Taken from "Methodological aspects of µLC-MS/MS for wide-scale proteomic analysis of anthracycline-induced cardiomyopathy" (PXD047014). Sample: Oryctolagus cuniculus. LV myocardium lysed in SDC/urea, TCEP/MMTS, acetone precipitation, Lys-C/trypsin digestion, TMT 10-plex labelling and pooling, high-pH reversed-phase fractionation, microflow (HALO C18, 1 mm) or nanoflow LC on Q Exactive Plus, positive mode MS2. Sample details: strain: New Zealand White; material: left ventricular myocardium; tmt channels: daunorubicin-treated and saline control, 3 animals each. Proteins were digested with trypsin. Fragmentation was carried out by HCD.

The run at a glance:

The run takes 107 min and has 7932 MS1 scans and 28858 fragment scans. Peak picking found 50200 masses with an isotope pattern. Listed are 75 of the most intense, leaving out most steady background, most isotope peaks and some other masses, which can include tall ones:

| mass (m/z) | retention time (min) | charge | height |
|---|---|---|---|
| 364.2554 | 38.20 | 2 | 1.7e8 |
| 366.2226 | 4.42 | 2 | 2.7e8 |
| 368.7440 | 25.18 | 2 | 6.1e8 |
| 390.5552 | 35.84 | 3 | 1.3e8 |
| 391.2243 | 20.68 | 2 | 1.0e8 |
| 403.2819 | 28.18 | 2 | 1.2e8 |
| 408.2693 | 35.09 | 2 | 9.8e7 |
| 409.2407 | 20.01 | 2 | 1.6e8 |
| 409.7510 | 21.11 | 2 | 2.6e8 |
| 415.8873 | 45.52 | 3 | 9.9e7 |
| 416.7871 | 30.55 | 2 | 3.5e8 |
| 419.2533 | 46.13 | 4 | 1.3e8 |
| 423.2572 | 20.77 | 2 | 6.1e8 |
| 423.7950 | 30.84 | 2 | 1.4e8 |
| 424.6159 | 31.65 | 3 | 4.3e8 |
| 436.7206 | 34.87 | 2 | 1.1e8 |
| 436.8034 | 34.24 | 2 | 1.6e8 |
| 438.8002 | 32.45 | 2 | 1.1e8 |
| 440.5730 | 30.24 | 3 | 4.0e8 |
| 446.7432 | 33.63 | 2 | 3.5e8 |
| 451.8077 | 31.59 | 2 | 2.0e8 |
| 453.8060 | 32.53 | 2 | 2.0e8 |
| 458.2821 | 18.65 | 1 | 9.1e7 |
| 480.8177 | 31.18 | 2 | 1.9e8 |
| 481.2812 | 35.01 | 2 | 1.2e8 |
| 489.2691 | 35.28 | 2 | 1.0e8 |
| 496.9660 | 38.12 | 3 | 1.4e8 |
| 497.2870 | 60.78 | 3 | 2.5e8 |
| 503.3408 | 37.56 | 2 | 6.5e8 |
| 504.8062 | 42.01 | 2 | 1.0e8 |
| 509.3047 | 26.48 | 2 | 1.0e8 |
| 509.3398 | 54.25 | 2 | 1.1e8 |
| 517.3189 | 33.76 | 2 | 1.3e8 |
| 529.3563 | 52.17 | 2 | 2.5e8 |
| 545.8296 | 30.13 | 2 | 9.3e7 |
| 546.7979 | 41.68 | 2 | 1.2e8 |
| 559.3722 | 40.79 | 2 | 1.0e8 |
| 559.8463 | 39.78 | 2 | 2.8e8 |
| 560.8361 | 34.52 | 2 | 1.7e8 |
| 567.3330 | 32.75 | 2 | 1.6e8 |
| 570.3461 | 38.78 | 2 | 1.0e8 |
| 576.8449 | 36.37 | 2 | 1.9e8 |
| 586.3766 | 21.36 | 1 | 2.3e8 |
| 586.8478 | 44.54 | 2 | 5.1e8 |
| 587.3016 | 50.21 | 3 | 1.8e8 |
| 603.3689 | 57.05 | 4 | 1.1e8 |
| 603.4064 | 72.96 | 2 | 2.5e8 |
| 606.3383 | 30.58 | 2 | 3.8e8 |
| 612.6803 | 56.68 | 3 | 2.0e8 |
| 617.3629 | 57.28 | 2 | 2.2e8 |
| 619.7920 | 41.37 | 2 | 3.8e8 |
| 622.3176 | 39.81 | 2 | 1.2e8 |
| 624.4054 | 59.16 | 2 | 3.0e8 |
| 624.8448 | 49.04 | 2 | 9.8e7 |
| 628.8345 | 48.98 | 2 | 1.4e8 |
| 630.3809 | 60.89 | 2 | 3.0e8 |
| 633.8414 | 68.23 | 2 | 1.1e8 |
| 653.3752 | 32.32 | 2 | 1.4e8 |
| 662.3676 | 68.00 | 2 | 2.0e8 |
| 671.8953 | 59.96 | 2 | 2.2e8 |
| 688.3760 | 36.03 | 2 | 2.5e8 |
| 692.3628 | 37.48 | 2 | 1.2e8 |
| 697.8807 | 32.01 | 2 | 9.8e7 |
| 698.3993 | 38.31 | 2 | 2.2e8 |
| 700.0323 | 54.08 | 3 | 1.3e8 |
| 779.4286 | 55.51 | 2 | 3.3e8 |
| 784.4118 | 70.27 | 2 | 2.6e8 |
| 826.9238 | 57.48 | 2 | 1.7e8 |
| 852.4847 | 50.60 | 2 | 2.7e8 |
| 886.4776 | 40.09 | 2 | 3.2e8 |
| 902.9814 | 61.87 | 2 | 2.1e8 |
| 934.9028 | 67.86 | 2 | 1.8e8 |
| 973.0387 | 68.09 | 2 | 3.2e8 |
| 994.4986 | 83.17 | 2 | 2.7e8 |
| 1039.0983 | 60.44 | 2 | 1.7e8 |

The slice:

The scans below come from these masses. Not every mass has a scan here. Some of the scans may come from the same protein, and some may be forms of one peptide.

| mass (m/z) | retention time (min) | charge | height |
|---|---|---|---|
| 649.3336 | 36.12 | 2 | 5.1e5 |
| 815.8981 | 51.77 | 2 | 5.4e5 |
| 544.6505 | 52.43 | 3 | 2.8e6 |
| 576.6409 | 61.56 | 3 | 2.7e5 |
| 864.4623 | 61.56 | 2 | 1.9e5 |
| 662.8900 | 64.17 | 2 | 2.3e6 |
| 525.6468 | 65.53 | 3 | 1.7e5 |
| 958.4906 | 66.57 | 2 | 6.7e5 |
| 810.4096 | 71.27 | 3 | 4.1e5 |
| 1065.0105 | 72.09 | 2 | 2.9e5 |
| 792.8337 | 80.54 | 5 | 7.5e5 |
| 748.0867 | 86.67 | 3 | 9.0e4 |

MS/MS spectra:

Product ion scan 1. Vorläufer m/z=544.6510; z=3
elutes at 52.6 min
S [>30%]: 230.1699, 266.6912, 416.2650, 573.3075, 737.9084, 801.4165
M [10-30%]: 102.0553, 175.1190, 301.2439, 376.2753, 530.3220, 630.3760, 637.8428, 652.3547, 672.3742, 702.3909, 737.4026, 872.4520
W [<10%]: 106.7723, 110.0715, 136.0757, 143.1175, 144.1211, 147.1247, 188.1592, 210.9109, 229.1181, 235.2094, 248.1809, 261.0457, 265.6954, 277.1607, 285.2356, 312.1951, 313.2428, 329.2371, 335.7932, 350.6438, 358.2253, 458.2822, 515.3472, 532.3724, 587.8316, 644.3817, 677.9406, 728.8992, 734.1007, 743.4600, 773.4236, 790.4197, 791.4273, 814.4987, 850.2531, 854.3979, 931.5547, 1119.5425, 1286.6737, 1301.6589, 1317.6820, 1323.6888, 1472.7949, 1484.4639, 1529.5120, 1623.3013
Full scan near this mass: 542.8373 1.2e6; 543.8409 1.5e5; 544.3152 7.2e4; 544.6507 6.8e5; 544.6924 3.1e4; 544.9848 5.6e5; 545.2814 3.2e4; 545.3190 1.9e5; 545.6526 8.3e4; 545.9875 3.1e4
Fragment assignments: imm. E at 102.0553; int. VE at 229.1181; intact tag at 230.1699; y2^2 at 266.6912; a1 at 301.2439; b1 at 329.2371; y1 at 376.2753; y5^2 at 416.2650; b2 at 458.2822; y2-NH3 at 515.3472; y7^2 at 530.3220; y2 at 532.3724; b3 at 573.3075; y8^2 at 587.8316; y3-NH3 at 630.3760; a4 at 644.3817; y9^2 at 652.3547; b4 at 672.3742; y4-NH3 at 743.4600; a5 at 773.4236; b5 at 801.4165; y5-NH3 at 814.4987; b6 at 872.4520; y9-NH3 at 1286.6737
Best candidate: [TMT6plex]-VEDVEALDRK[TMT6plex]
Confidence: very high
Protein: Alpha-1,4 glucan phosphorylase (PYGB, G1SIB9)

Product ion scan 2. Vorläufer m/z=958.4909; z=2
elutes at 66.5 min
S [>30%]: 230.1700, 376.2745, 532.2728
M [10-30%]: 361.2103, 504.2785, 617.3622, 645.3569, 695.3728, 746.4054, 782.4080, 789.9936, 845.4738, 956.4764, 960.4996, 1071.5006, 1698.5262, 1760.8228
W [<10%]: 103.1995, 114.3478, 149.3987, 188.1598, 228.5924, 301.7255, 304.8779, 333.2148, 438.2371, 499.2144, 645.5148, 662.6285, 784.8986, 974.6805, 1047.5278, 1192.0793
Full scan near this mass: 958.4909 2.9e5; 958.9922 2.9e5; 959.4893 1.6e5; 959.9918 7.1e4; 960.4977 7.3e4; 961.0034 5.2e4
Fragment assignments: intact tag at 230.1700; a1 at 333.2148; b1 at 361.2103; y1 at 376.2745; a3 at 504.2785; b3 at 532.2728; a4 at 617.3622; b4 at 645.3569; y4 at 695.3728; b5 at 746.4054; y5 at 782.4080; b6 at 845.4738; y7 at 956.4764; b7 at 960.4996; b8 at 1047.5278; y8 at 1071.5006
Best candidate: [TMT6plex]-MGNITVDSSSGC[Methylthio]LK[TMT6plex]
Confidence: very high
Protein: Family with sequence similarity 185 member A (FAM185A, G1U502)

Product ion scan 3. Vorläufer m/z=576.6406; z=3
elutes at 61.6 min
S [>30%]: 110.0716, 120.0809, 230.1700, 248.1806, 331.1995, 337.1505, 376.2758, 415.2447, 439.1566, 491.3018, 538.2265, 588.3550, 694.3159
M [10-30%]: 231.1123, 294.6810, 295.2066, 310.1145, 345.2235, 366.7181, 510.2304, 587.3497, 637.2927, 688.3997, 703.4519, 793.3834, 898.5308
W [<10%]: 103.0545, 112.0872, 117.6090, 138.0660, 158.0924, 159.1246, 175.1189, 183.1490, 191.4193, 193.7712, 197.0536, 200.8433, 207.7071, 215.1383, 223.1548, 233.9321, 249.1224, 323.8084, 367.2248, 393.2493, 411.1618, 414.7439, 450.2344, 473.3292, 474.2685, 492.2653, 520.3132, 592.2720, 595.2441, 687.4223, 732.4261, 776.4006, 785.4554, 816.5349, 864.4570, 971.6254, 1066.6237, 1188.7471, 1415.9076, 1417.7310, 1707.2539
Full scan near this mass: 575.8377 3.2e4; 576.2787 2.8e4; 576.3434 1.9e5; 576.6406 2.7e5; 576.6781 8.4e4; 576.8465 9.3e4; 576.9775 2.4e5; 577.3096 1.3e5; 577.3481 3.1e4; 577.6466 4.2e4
Fragment assignments: imm. H at 110.0716; imm. F at 120.0809; intact tag at 230.1700; int. FT-H2O at 231.1123; int. FT at 249.1224; y3^2 at 294.6810; b3 at 310.1145; y1 at 376.2758; a4 at 411.1618; b4 at 439.1566; y2 at 491.3018; a5 at 510.2304; b5 at 538.2265; y3 at 588.3550; b6 at 637.2927; y4 at 687.4223; b7 at 694.3159; b8 at 793.3834; precursor^2 at 864.4570
Best candidate: DGHEVVGVFTVPDK[TMT6plex]
Confidence: high
Protein: 10-formyltetrahydrofolate dehydrogenase (ALDH1L1, G1T8P1)

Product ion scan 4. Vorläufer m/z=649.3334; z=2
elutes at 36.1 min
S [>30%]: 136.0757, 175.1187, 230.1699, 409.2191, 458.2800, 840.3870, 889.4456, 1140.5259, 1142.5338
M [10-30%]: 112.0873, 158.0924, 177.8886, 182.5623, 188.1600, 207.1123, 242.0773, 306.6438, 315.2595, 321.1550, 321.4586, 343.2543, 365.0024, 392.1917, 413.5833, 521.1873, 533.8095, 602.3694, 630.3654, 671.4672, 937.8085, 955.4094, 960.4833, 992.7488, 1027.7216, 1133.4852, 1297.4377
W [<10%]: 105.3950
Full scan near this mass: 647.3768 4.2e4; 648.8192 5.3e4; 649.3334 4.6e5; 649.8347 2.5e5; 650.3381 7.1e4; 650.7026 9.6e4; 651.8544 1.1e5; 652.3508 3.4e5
Fragment assignments: imm. R-NH3 at 112.0873; imm. Y at 136.0757; y1-NH3 at 158.0924; y1 at 175.1187; intact tag at 230.1699; a1 at 315.2595; y2-NH3 at 321.1550; b1 at 343.2543; y3-NH3 at 392.1917; y3 at 409.2191; b2 at 458.2800; a4 at 602.3694; b4 at 630.3654; y8 at 840.3870; b7 at 889.4456; y9 at 955.4094; b8 at 960.4833
Best candidate: [TMT6plex]-LDTAGSDAYR
Confidence: very high
Protein: Prostaglandin F2 receptor negative regulator (PTGFRN, G1SDN9)

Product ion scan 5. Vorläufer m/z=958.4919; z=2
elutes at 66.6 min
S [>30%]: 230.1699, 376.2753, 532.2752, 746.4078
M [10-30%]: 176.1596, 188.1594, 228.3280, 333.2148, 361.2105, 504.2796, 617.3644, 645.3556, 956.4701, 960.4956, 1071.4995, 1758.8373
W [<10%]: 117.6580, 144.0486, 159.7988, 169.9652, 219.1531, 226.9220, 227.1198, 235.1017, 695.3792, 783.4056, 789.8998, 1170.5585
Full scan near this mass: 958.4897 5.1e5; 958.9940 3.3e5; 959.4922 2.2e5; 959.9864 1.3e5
Same precursor as scan 2 and at about the same time. The peaks in common include scan 2's b3, b4, b5, b7, y1, y4, y7 and y8.
Fragment assignments: intact tag at 230.1699; a1 at 333.2148; b1 at 361.2105; y1 at 376.2753; a3 at 504.2796; b3 at 532.2752; a4 at 617.3644; b4 at 645.3556; y4 at 695.3792; b5 at 746.4078; y7 at 956.4701; b7 at 960.4956; y8 at 1071.4995; y9 at 1170.5585
Best candidate: [TMT6plex]-MGNITVDSSSGC[Methylthio]LK[TMT6plex]
Confidence: very high
Protein: Family with sequence similarity 185 member A (FAM185A, G1U502)

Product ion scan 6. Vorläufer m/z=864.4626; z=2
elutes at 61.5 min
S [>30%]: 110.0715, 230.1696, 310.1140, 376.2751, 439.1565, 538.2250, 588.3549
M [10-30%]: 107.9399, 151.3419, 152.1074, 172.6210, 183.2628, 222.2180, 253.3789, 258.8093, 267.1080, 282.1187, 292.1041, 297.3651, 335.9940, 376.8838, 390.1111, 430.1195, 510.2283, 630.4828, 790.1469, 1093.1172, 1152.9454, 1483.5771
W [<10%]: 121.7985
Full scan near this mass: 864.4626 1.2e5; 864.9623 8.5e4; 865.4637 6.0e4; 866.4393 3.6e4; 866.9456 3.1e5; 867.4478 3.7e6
The same neutral mass as scan 3, at another charge and at about the same time. Recurring here: that scan's b3, b4, b5, y1 and y3.
Fragment assignments: imm. H at 110.0715; intact tag at 230.1696; int. HE at 267.1080; a3 at 282.1187; b3-H2O at 292.1041; b3 at 310.1140; y1 at 376.2751; b4 at 439.1565; a5 at 510.2283; b5 at 538.2250; y3 at 588.3549
Best candidate: DGHEVVGVFTVPDK[TMT6plex]
Confidence: high
Protein: 10-formyltetrahydrofolate dehydrogenase (ALDH1L1, G1T8P1)

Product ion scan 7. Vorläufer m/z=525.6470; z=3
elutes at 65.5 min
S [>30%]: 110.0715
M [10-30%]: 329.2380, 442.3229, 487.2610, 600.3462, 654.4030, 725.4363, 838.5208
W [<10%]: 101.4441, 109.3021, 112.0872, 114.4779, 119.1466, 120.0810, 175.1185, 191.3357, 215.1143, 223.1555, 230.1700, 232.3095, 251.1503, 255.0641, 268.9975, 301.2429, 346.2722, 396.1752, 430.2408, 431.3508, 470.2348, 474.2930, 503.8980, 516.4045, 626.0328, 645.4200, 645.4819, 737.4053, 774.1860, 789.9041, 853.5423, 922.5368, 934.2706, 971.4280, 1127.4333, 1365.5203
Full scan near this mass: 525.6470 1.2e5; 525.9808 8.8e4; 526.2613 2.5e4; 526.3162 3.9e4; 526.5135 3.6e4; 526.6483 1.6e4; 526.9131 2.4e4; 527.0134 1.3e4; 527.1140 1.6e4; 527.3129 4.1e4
Fragment assignments: imm. H at 110.0715; imm. R-NH3 at 112.0872; y1 at 175.1185; int. LH-CO at 223.1555; intact tag at 230.1700; int. LH at 251.1503; a1 at 301.2429; b1 at 329.2380; y4 at 430.2408; b2 at 442.3229; y5-NH3 at 470.2348; y5 at 487.2610; y6 at 600.3462; b4 at 654.4030; b5 at 725.4363; y7 at 737.4053; b6 at 838.5208
Best candidate: [TMT6plex]-VLPDALHLGPSAR
Confidence: very high
Protein: Prostaglandin F2 receptor negative regulator (PTGFRN, G1SDN9)

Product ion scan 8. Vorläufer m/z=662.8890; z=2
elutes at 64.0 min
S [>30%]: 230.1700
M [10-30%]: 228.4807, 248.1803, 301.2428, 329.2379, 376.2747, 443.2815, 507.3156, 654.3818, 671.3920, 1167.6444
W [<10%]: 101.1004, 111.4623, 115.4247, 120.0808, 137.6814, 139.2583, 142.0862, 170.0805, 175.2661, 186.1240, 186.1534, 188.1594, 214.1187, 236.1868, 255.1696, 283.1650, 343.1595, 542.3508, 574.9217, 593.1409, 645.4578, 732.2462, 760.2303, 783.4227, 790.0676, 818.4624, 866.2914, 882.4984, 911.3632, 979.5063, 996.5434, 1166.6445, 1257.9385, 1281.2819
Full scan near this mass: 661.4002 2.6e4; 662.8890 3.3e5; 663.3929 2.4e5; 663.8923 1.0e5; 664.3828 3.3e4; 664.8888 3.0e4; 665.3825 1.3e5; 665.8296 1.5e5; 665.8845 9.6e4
Fragment assignments: imm. F at 120.0808; intact tag at 230.1700; a1 at 301.2428; b1 at 329.2379; int. NVE at 343.1595; y1 at 376.2747; b2 at 443.2815; y2 at 507.3156; b3 at 542.3508; y3 at 654.3818; b4 at 671.3920; y4 at 783.4227; b5 at 818.4624; y5 at 882.4984; y6-NH3 at 979.5063; y6 at 996.5434
Best candidate: [TMT6plex]-VNVEFMK[TMT6plex]
Confidence: very high
Protein: Tripeptidyl-peptidase 1 (TPP1, G1SRB7)

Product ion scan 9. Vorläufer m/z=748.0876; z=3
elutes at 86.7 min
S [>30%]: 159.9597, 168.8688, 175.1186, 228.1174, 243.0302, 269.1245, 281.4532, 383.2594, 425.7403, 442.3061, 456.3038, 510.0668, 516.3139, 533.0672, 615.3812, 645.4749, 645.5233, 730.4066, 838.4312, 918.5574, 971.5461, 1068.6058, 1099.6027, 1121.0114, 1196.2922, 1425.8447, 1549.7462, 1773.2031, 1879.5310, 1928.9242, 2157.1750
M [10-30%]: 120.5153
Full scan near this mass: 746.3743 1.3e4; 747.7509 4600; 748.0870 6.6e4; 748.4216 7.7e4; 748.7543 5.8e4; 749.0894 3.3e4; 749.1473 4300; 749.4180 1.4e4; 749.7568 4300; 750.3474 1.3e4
Fragment assignments: y1 at 175.1186; int. NPG at 269.1245; b5^2 at 456.3038; y4 at 516.3139; y5 at 615.3812; y6 at 730.4066; y9 at 971.5461; y10 at 1068.6058
Best candidate: [TMT6plex]-RWLLLC[Methylthio]NPGLADVIVER
Confidence: high
Protein: Alpha-1,4 glucan phosphorylase (PYGB, G1SIB9)

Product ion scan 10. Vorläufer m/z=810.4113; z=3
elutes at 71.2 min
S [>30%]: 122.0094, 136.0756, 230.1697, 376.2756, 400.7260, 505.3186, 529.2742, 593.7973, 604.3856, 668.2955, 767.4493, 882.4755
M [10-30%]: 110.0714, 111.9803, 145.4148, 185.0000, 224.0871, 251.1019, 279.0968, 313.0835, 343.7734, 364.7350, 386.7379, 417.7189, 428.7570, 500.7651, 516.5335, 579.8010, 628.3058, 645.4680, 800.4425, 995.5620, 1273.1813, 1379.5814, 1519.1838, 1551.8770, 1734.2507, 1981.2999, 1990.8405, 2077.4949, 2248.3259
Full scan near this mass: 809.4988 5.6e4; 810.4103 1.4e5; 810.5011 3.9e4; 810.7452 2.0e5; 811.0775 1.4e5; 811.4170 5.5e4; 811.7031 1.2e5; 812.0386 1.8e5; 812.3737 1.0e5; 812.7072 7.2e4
Fragment assignments: imm. Y at 136.0756; intact tag at 230.1697; int. DY-CO at 251.1019; int. DY at 279.0968; y1 at 376.2756; b5^2 at 400.7260; b7^2 at 500.7651; y2 at 505.3186; b8^2 at 529.2742; b9^2 at 593.7973; y3 at 604.3856; b10^2 at 668.2955; y4 at 767.4493; b5 at 800.4425; y5 at 882.4755; y6 at 995.5620
Best candidate: [TMT6plex]-LRGEDAEGEC[Methylthio]VIDYVEK[TMT6plex]
Confidence: very high
Protein: 10-formyltetrahydrofolate dehydrogenase (ALDH1L1, G1T8P1)

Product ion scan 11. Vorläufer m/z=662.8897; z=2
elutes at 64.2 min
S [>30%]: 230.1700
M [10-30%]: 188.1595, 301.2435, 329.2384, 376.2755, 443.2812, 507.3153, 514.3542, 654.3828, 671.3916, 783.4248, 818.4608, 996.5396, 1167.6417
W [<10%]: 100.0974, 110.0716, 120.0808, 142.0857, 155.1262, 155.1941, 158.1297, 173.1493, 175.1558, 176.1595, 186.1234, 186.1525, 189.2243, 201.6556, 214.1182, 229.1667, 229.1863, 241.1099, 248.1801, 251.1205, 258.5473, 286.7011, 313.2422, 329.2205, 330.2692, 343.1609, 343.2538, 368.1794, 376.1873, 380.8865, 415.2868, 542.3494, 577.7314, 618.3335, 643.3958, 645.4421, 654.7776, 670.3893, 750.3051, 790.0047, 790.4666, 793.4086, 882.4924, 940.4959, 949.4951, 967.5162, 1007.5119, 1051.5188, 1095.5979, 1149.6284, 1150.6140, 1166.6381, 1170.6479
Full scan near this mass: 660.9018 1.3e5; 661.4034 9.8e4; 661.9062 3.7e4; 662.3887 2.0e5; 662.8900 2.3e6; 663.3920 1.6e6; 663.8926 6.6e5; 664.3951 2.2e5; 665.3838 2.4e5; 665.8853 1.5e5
The same precursor as scan 8 and at about the same time. The peaks in common include scan 8's b4, b5, y1, y2, y3, y4, y5 and y6.
Fragment assignments: imm. F at 120.0808; int. NV-CO at 186.1234; int. NV at 214.1182; intact tag at 230.1700; a1 at 301.2435; b1 at 329.2384; int. NVE at 343.1609; int. VEF at 376.1873; y1 at 376.2755; a2 at 415.2868; b2 at 443.2812; y2 at 507.3153; a3 at 514.3542; b3 at 542.3494; a4 at 643.3958; y3 at 654.3828; b4 at 671.3916; y4 at 783.4248; a5 at 790.4666; b5 at 818.4608; y5 at 882.4924; b6 at 949.4951; y6 at 996.5396
Best candidate: [TMT6plex]-VNVEFMK[TMT6plex]
Confidence: very high
Protein: Tripeptidyl-peptidase 1 (TPP1, G1SRB7)

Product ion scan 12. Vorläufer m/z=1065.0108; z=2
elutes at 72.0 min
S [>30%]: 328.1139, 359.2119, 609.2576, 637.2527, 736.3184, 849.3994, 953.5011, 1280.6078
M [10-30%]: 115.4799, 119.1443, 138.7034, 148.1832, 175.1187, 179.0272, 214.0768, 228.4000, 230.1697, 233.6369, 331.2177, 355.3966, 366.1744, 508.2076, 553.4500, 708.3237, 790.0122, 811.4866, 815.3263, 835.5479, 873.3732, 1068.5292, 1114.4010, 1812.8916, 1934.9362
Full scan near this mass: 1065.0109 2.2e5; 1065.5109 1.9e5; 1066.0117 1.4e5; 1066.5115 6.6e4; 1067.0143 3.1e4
Fragment assignments: y1 at 175.1187; intact tag at 230.1697; int. PDD at 328.1139; a1 at 331.2177; b1 at 359.2119; b2 at 508.2076; a3 at 609.2576; b3 at 637.2527; a4 at 708.3237; b4 at 736.3184; b5 at 849.3994; y8 at 953.5011; y9 at 1068.5292; y11 at 1280.6078
Best candidate: [TMT6plex]-EC[Methylthio]EVLPDDTVSTLYNR
Confidence: very high
Protein: 10-formyltetrahydrofolate dehydrogenase (ALDH1L1, G1T8P1)

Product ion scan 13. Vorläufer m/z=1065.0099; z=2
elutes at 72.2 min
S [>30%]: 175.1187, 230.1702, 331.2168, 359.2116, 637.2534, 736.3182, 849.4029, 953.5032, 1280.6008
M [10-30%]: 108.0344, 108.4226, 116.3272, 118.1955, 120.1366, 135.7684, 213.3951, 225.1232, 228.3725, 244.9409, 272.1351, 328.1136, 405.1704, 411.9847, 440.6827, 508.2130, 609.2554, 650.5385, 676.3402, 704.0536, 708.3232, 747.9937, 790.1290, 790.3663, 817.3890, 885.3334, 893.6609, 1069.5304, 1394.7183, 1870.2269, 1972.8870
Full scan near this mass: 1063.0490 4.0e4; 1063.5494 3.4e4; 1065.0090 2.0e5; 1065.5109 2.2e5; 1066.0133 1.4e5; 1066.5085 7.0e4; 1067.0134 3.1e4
The same precursor as scan 12 and at about the same time. Recurring here: that scan's b1, b2, b3, b4, b5, y1, y8 and y11.
Fragment assignments: y1 at 175.1187; intact tag at 230.1702; y2-NH3 at 272.1351; int. PDD at 328.1136; a1 at 331.2168; b1 at 359.2116; b2 at 508.2130; a3 at 609.2554; b3 at 637.2534; a4 at 708.3232; b4 at 736.3182; b5 at 849.4029; y8 at 953.5032; y11 at 1280.6008
Best candidate: [TMT6plex]-EC[Methylthio]EVLPDDTVSTLYNR
Confidence: high
Protein: 10-formyltetrahydrofolate dehydrogenase (ALDH1L1, G1T8P1)

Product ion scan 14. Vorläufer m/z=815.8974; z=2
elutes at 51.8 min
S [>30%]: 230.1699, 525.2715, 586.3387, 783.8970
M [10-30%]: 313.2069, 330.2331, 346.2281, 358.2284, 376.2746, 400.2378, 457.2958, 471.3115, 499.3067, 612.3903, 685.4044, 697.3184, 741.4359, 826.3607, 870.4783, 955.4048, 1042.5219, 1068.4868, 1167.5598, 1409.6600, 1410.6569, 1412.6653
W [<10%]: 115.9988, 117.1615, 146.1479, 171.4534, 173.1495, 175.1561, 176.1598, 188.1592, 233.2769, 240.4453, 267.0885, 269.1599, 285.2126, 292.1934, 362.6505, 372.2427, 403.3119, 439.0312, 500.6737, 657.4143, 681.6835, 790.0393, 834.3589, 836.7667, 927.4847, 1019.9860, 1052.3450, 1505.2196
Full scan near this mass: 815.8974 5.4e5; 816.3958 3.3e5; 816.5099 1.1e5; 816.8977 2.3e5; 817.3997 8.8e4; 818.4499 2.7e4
Fragment assignments: intact tag at 230.1699; y1 at 376.2746; b2-CH4SO at 400.2378; b3-CH4SO at 499.3067; y2 at 525.2715; b4-CH4SO at 612.3903; y4 at 697.3184; b5-CH4SO at 741.4359; precursor-CH4SO^2 at 783.8970; y5 at 826.3607; b6-CH4SO at 870.4783; y6 at 955.4048; b8-CH4SO at 1042.5219; y7 at 1068.4868; y8 at 1167.5598
Best candidate: [TMT6plex]-M[Oxidation]SVIEEGDC[Methylthio]K[TMT6plex]
Confidence: very high
Protein: Alpha-1,4 glucan phosphorylase (PYGB, G1SIB9)

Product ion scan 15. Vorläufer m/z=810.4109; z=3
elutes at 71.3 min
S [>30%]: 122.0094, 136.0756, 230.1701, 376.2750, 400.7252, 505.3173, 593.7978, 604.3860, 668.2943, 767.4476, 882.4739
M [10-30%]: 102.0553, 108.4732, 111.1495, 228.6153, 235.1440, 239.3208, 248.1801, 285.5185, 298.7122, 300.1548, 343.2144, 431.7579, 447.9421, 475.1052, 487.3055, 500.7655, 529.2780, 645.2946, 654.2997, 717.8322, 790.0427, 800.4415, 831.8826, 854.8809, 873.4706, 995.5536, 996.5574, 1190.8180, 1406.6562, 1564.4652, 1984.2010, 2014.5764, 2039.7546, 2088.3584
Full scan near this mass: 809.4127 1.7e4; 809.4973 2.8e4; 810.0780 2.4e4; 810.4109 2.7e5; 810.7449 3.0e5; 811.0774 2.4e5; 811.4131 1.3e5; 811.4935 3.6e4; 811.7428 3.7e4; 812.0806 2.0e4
The same precursor as scan 10 and at about the same time. Recurring here: scan 10's b9^2, b10^2, y1, y2, y3, y4, y5 and y6.
Fragment assignments: imm. E at 102.0553; imm. Y at 136.0756; intact tag at 230.1701; b4^2 at 343.2144; y1 at 376.2750; b5^2 at 400.7252; y2-H2O at 487.3055; b7^2 at 500.7655; y2 at 505.3173; b8^2 at 529.2780; b9^2 at 593.7978; y3 at 604.3860; b10^2 at 668.2943; b11^2 at 717.8322; y4 at 767.4476; b5 at 800.4415; b13^2 at 831.8826; y5 at 882.4739; y6 at 995.5536; y6 iso1 at 996.5574
Best candidate: [TMT6plex]-LRGEDAEGEC[Methylthio]VIDYVEK[TMT6plex]
Confidence: very high
Protein: 10-formyltetrahydrofolate dehydrogenase (ALDH1L1, G1T8P1)

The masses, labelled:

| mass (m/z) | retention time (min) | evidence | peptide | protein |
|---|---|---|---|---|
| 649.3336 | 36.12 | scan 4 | [TMT6plex]-LDTAGSDAYR | PTGFRN |
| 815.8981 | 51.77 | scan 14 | [TMT6plex]-M[Oxidation]SVIEEGDC[Methylthio]K[TMT6plex] | PYGB |
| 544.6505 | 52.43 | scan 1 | [TMT6plex]-VEDVEALDRK[TMT6plex] | PYGB |
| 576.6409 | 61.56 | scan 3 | DGHEVVGVFTVPDK[TMT6plex] | ALDH1L1 |
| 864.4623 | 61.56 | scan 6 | DGHEVVGVFTVPDK[TMT6plex] | ALDH1L1 |
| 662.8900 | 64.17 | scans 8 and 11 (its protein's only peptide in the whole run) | [TMT6plex]-VNVEFMK[TMT6plex] | TPP1 (rests on one peptide) |
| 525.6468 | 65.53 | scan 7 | [TMT6plex]-VLPDALHLGPSAR | PTGFRN |
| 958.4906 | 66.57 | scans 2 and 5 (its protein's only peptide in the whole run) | [TMT6plex]-MGNITVDSSSGC[Methylthio]LK[TMT6plex] | FAM185A (rests on one peptide) |
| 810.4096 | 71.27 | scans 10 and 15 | [TMT6plex]-LRGEDAEGEC[Methylthio]VIDYVEK[TMT6plex] | ALDH1L1 |
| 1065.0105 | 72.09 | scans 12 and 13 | [TMT6plex]-EC[Methylthio]EVLPDDTVSTLYNR | ALDH1L1 |
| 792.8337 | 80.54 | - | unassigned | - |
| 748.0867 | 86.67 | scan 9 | [TMT6plex]-RWLLLC[Methylthio]NPGLADVIVER | PYGB |

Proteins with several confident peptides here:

- Scans 1, 9 and 14: 3 peptides of Alpha-1,4 glucan phosphorylase (PYGB, G1SIB9). These scans cover residues 417-426, 479-495 and 704-713 of its 831 residues.
- Scans 3, 6, 10, 12, 13 and 15: 3 peptides of 10-formyltetrahydrofolate dehydrogenase (ALDH1L1, G1T8P1). These scans cover residues 27-40, 156-171 and 400-416 of its 842 residues.
- Scans 4 and 7: 2 peptides of Prostaglandin F2 receptor negative regulator (PTGFRN, G1SDN9). These scans cover residues 140-152 and 222-231 of its 879 residues.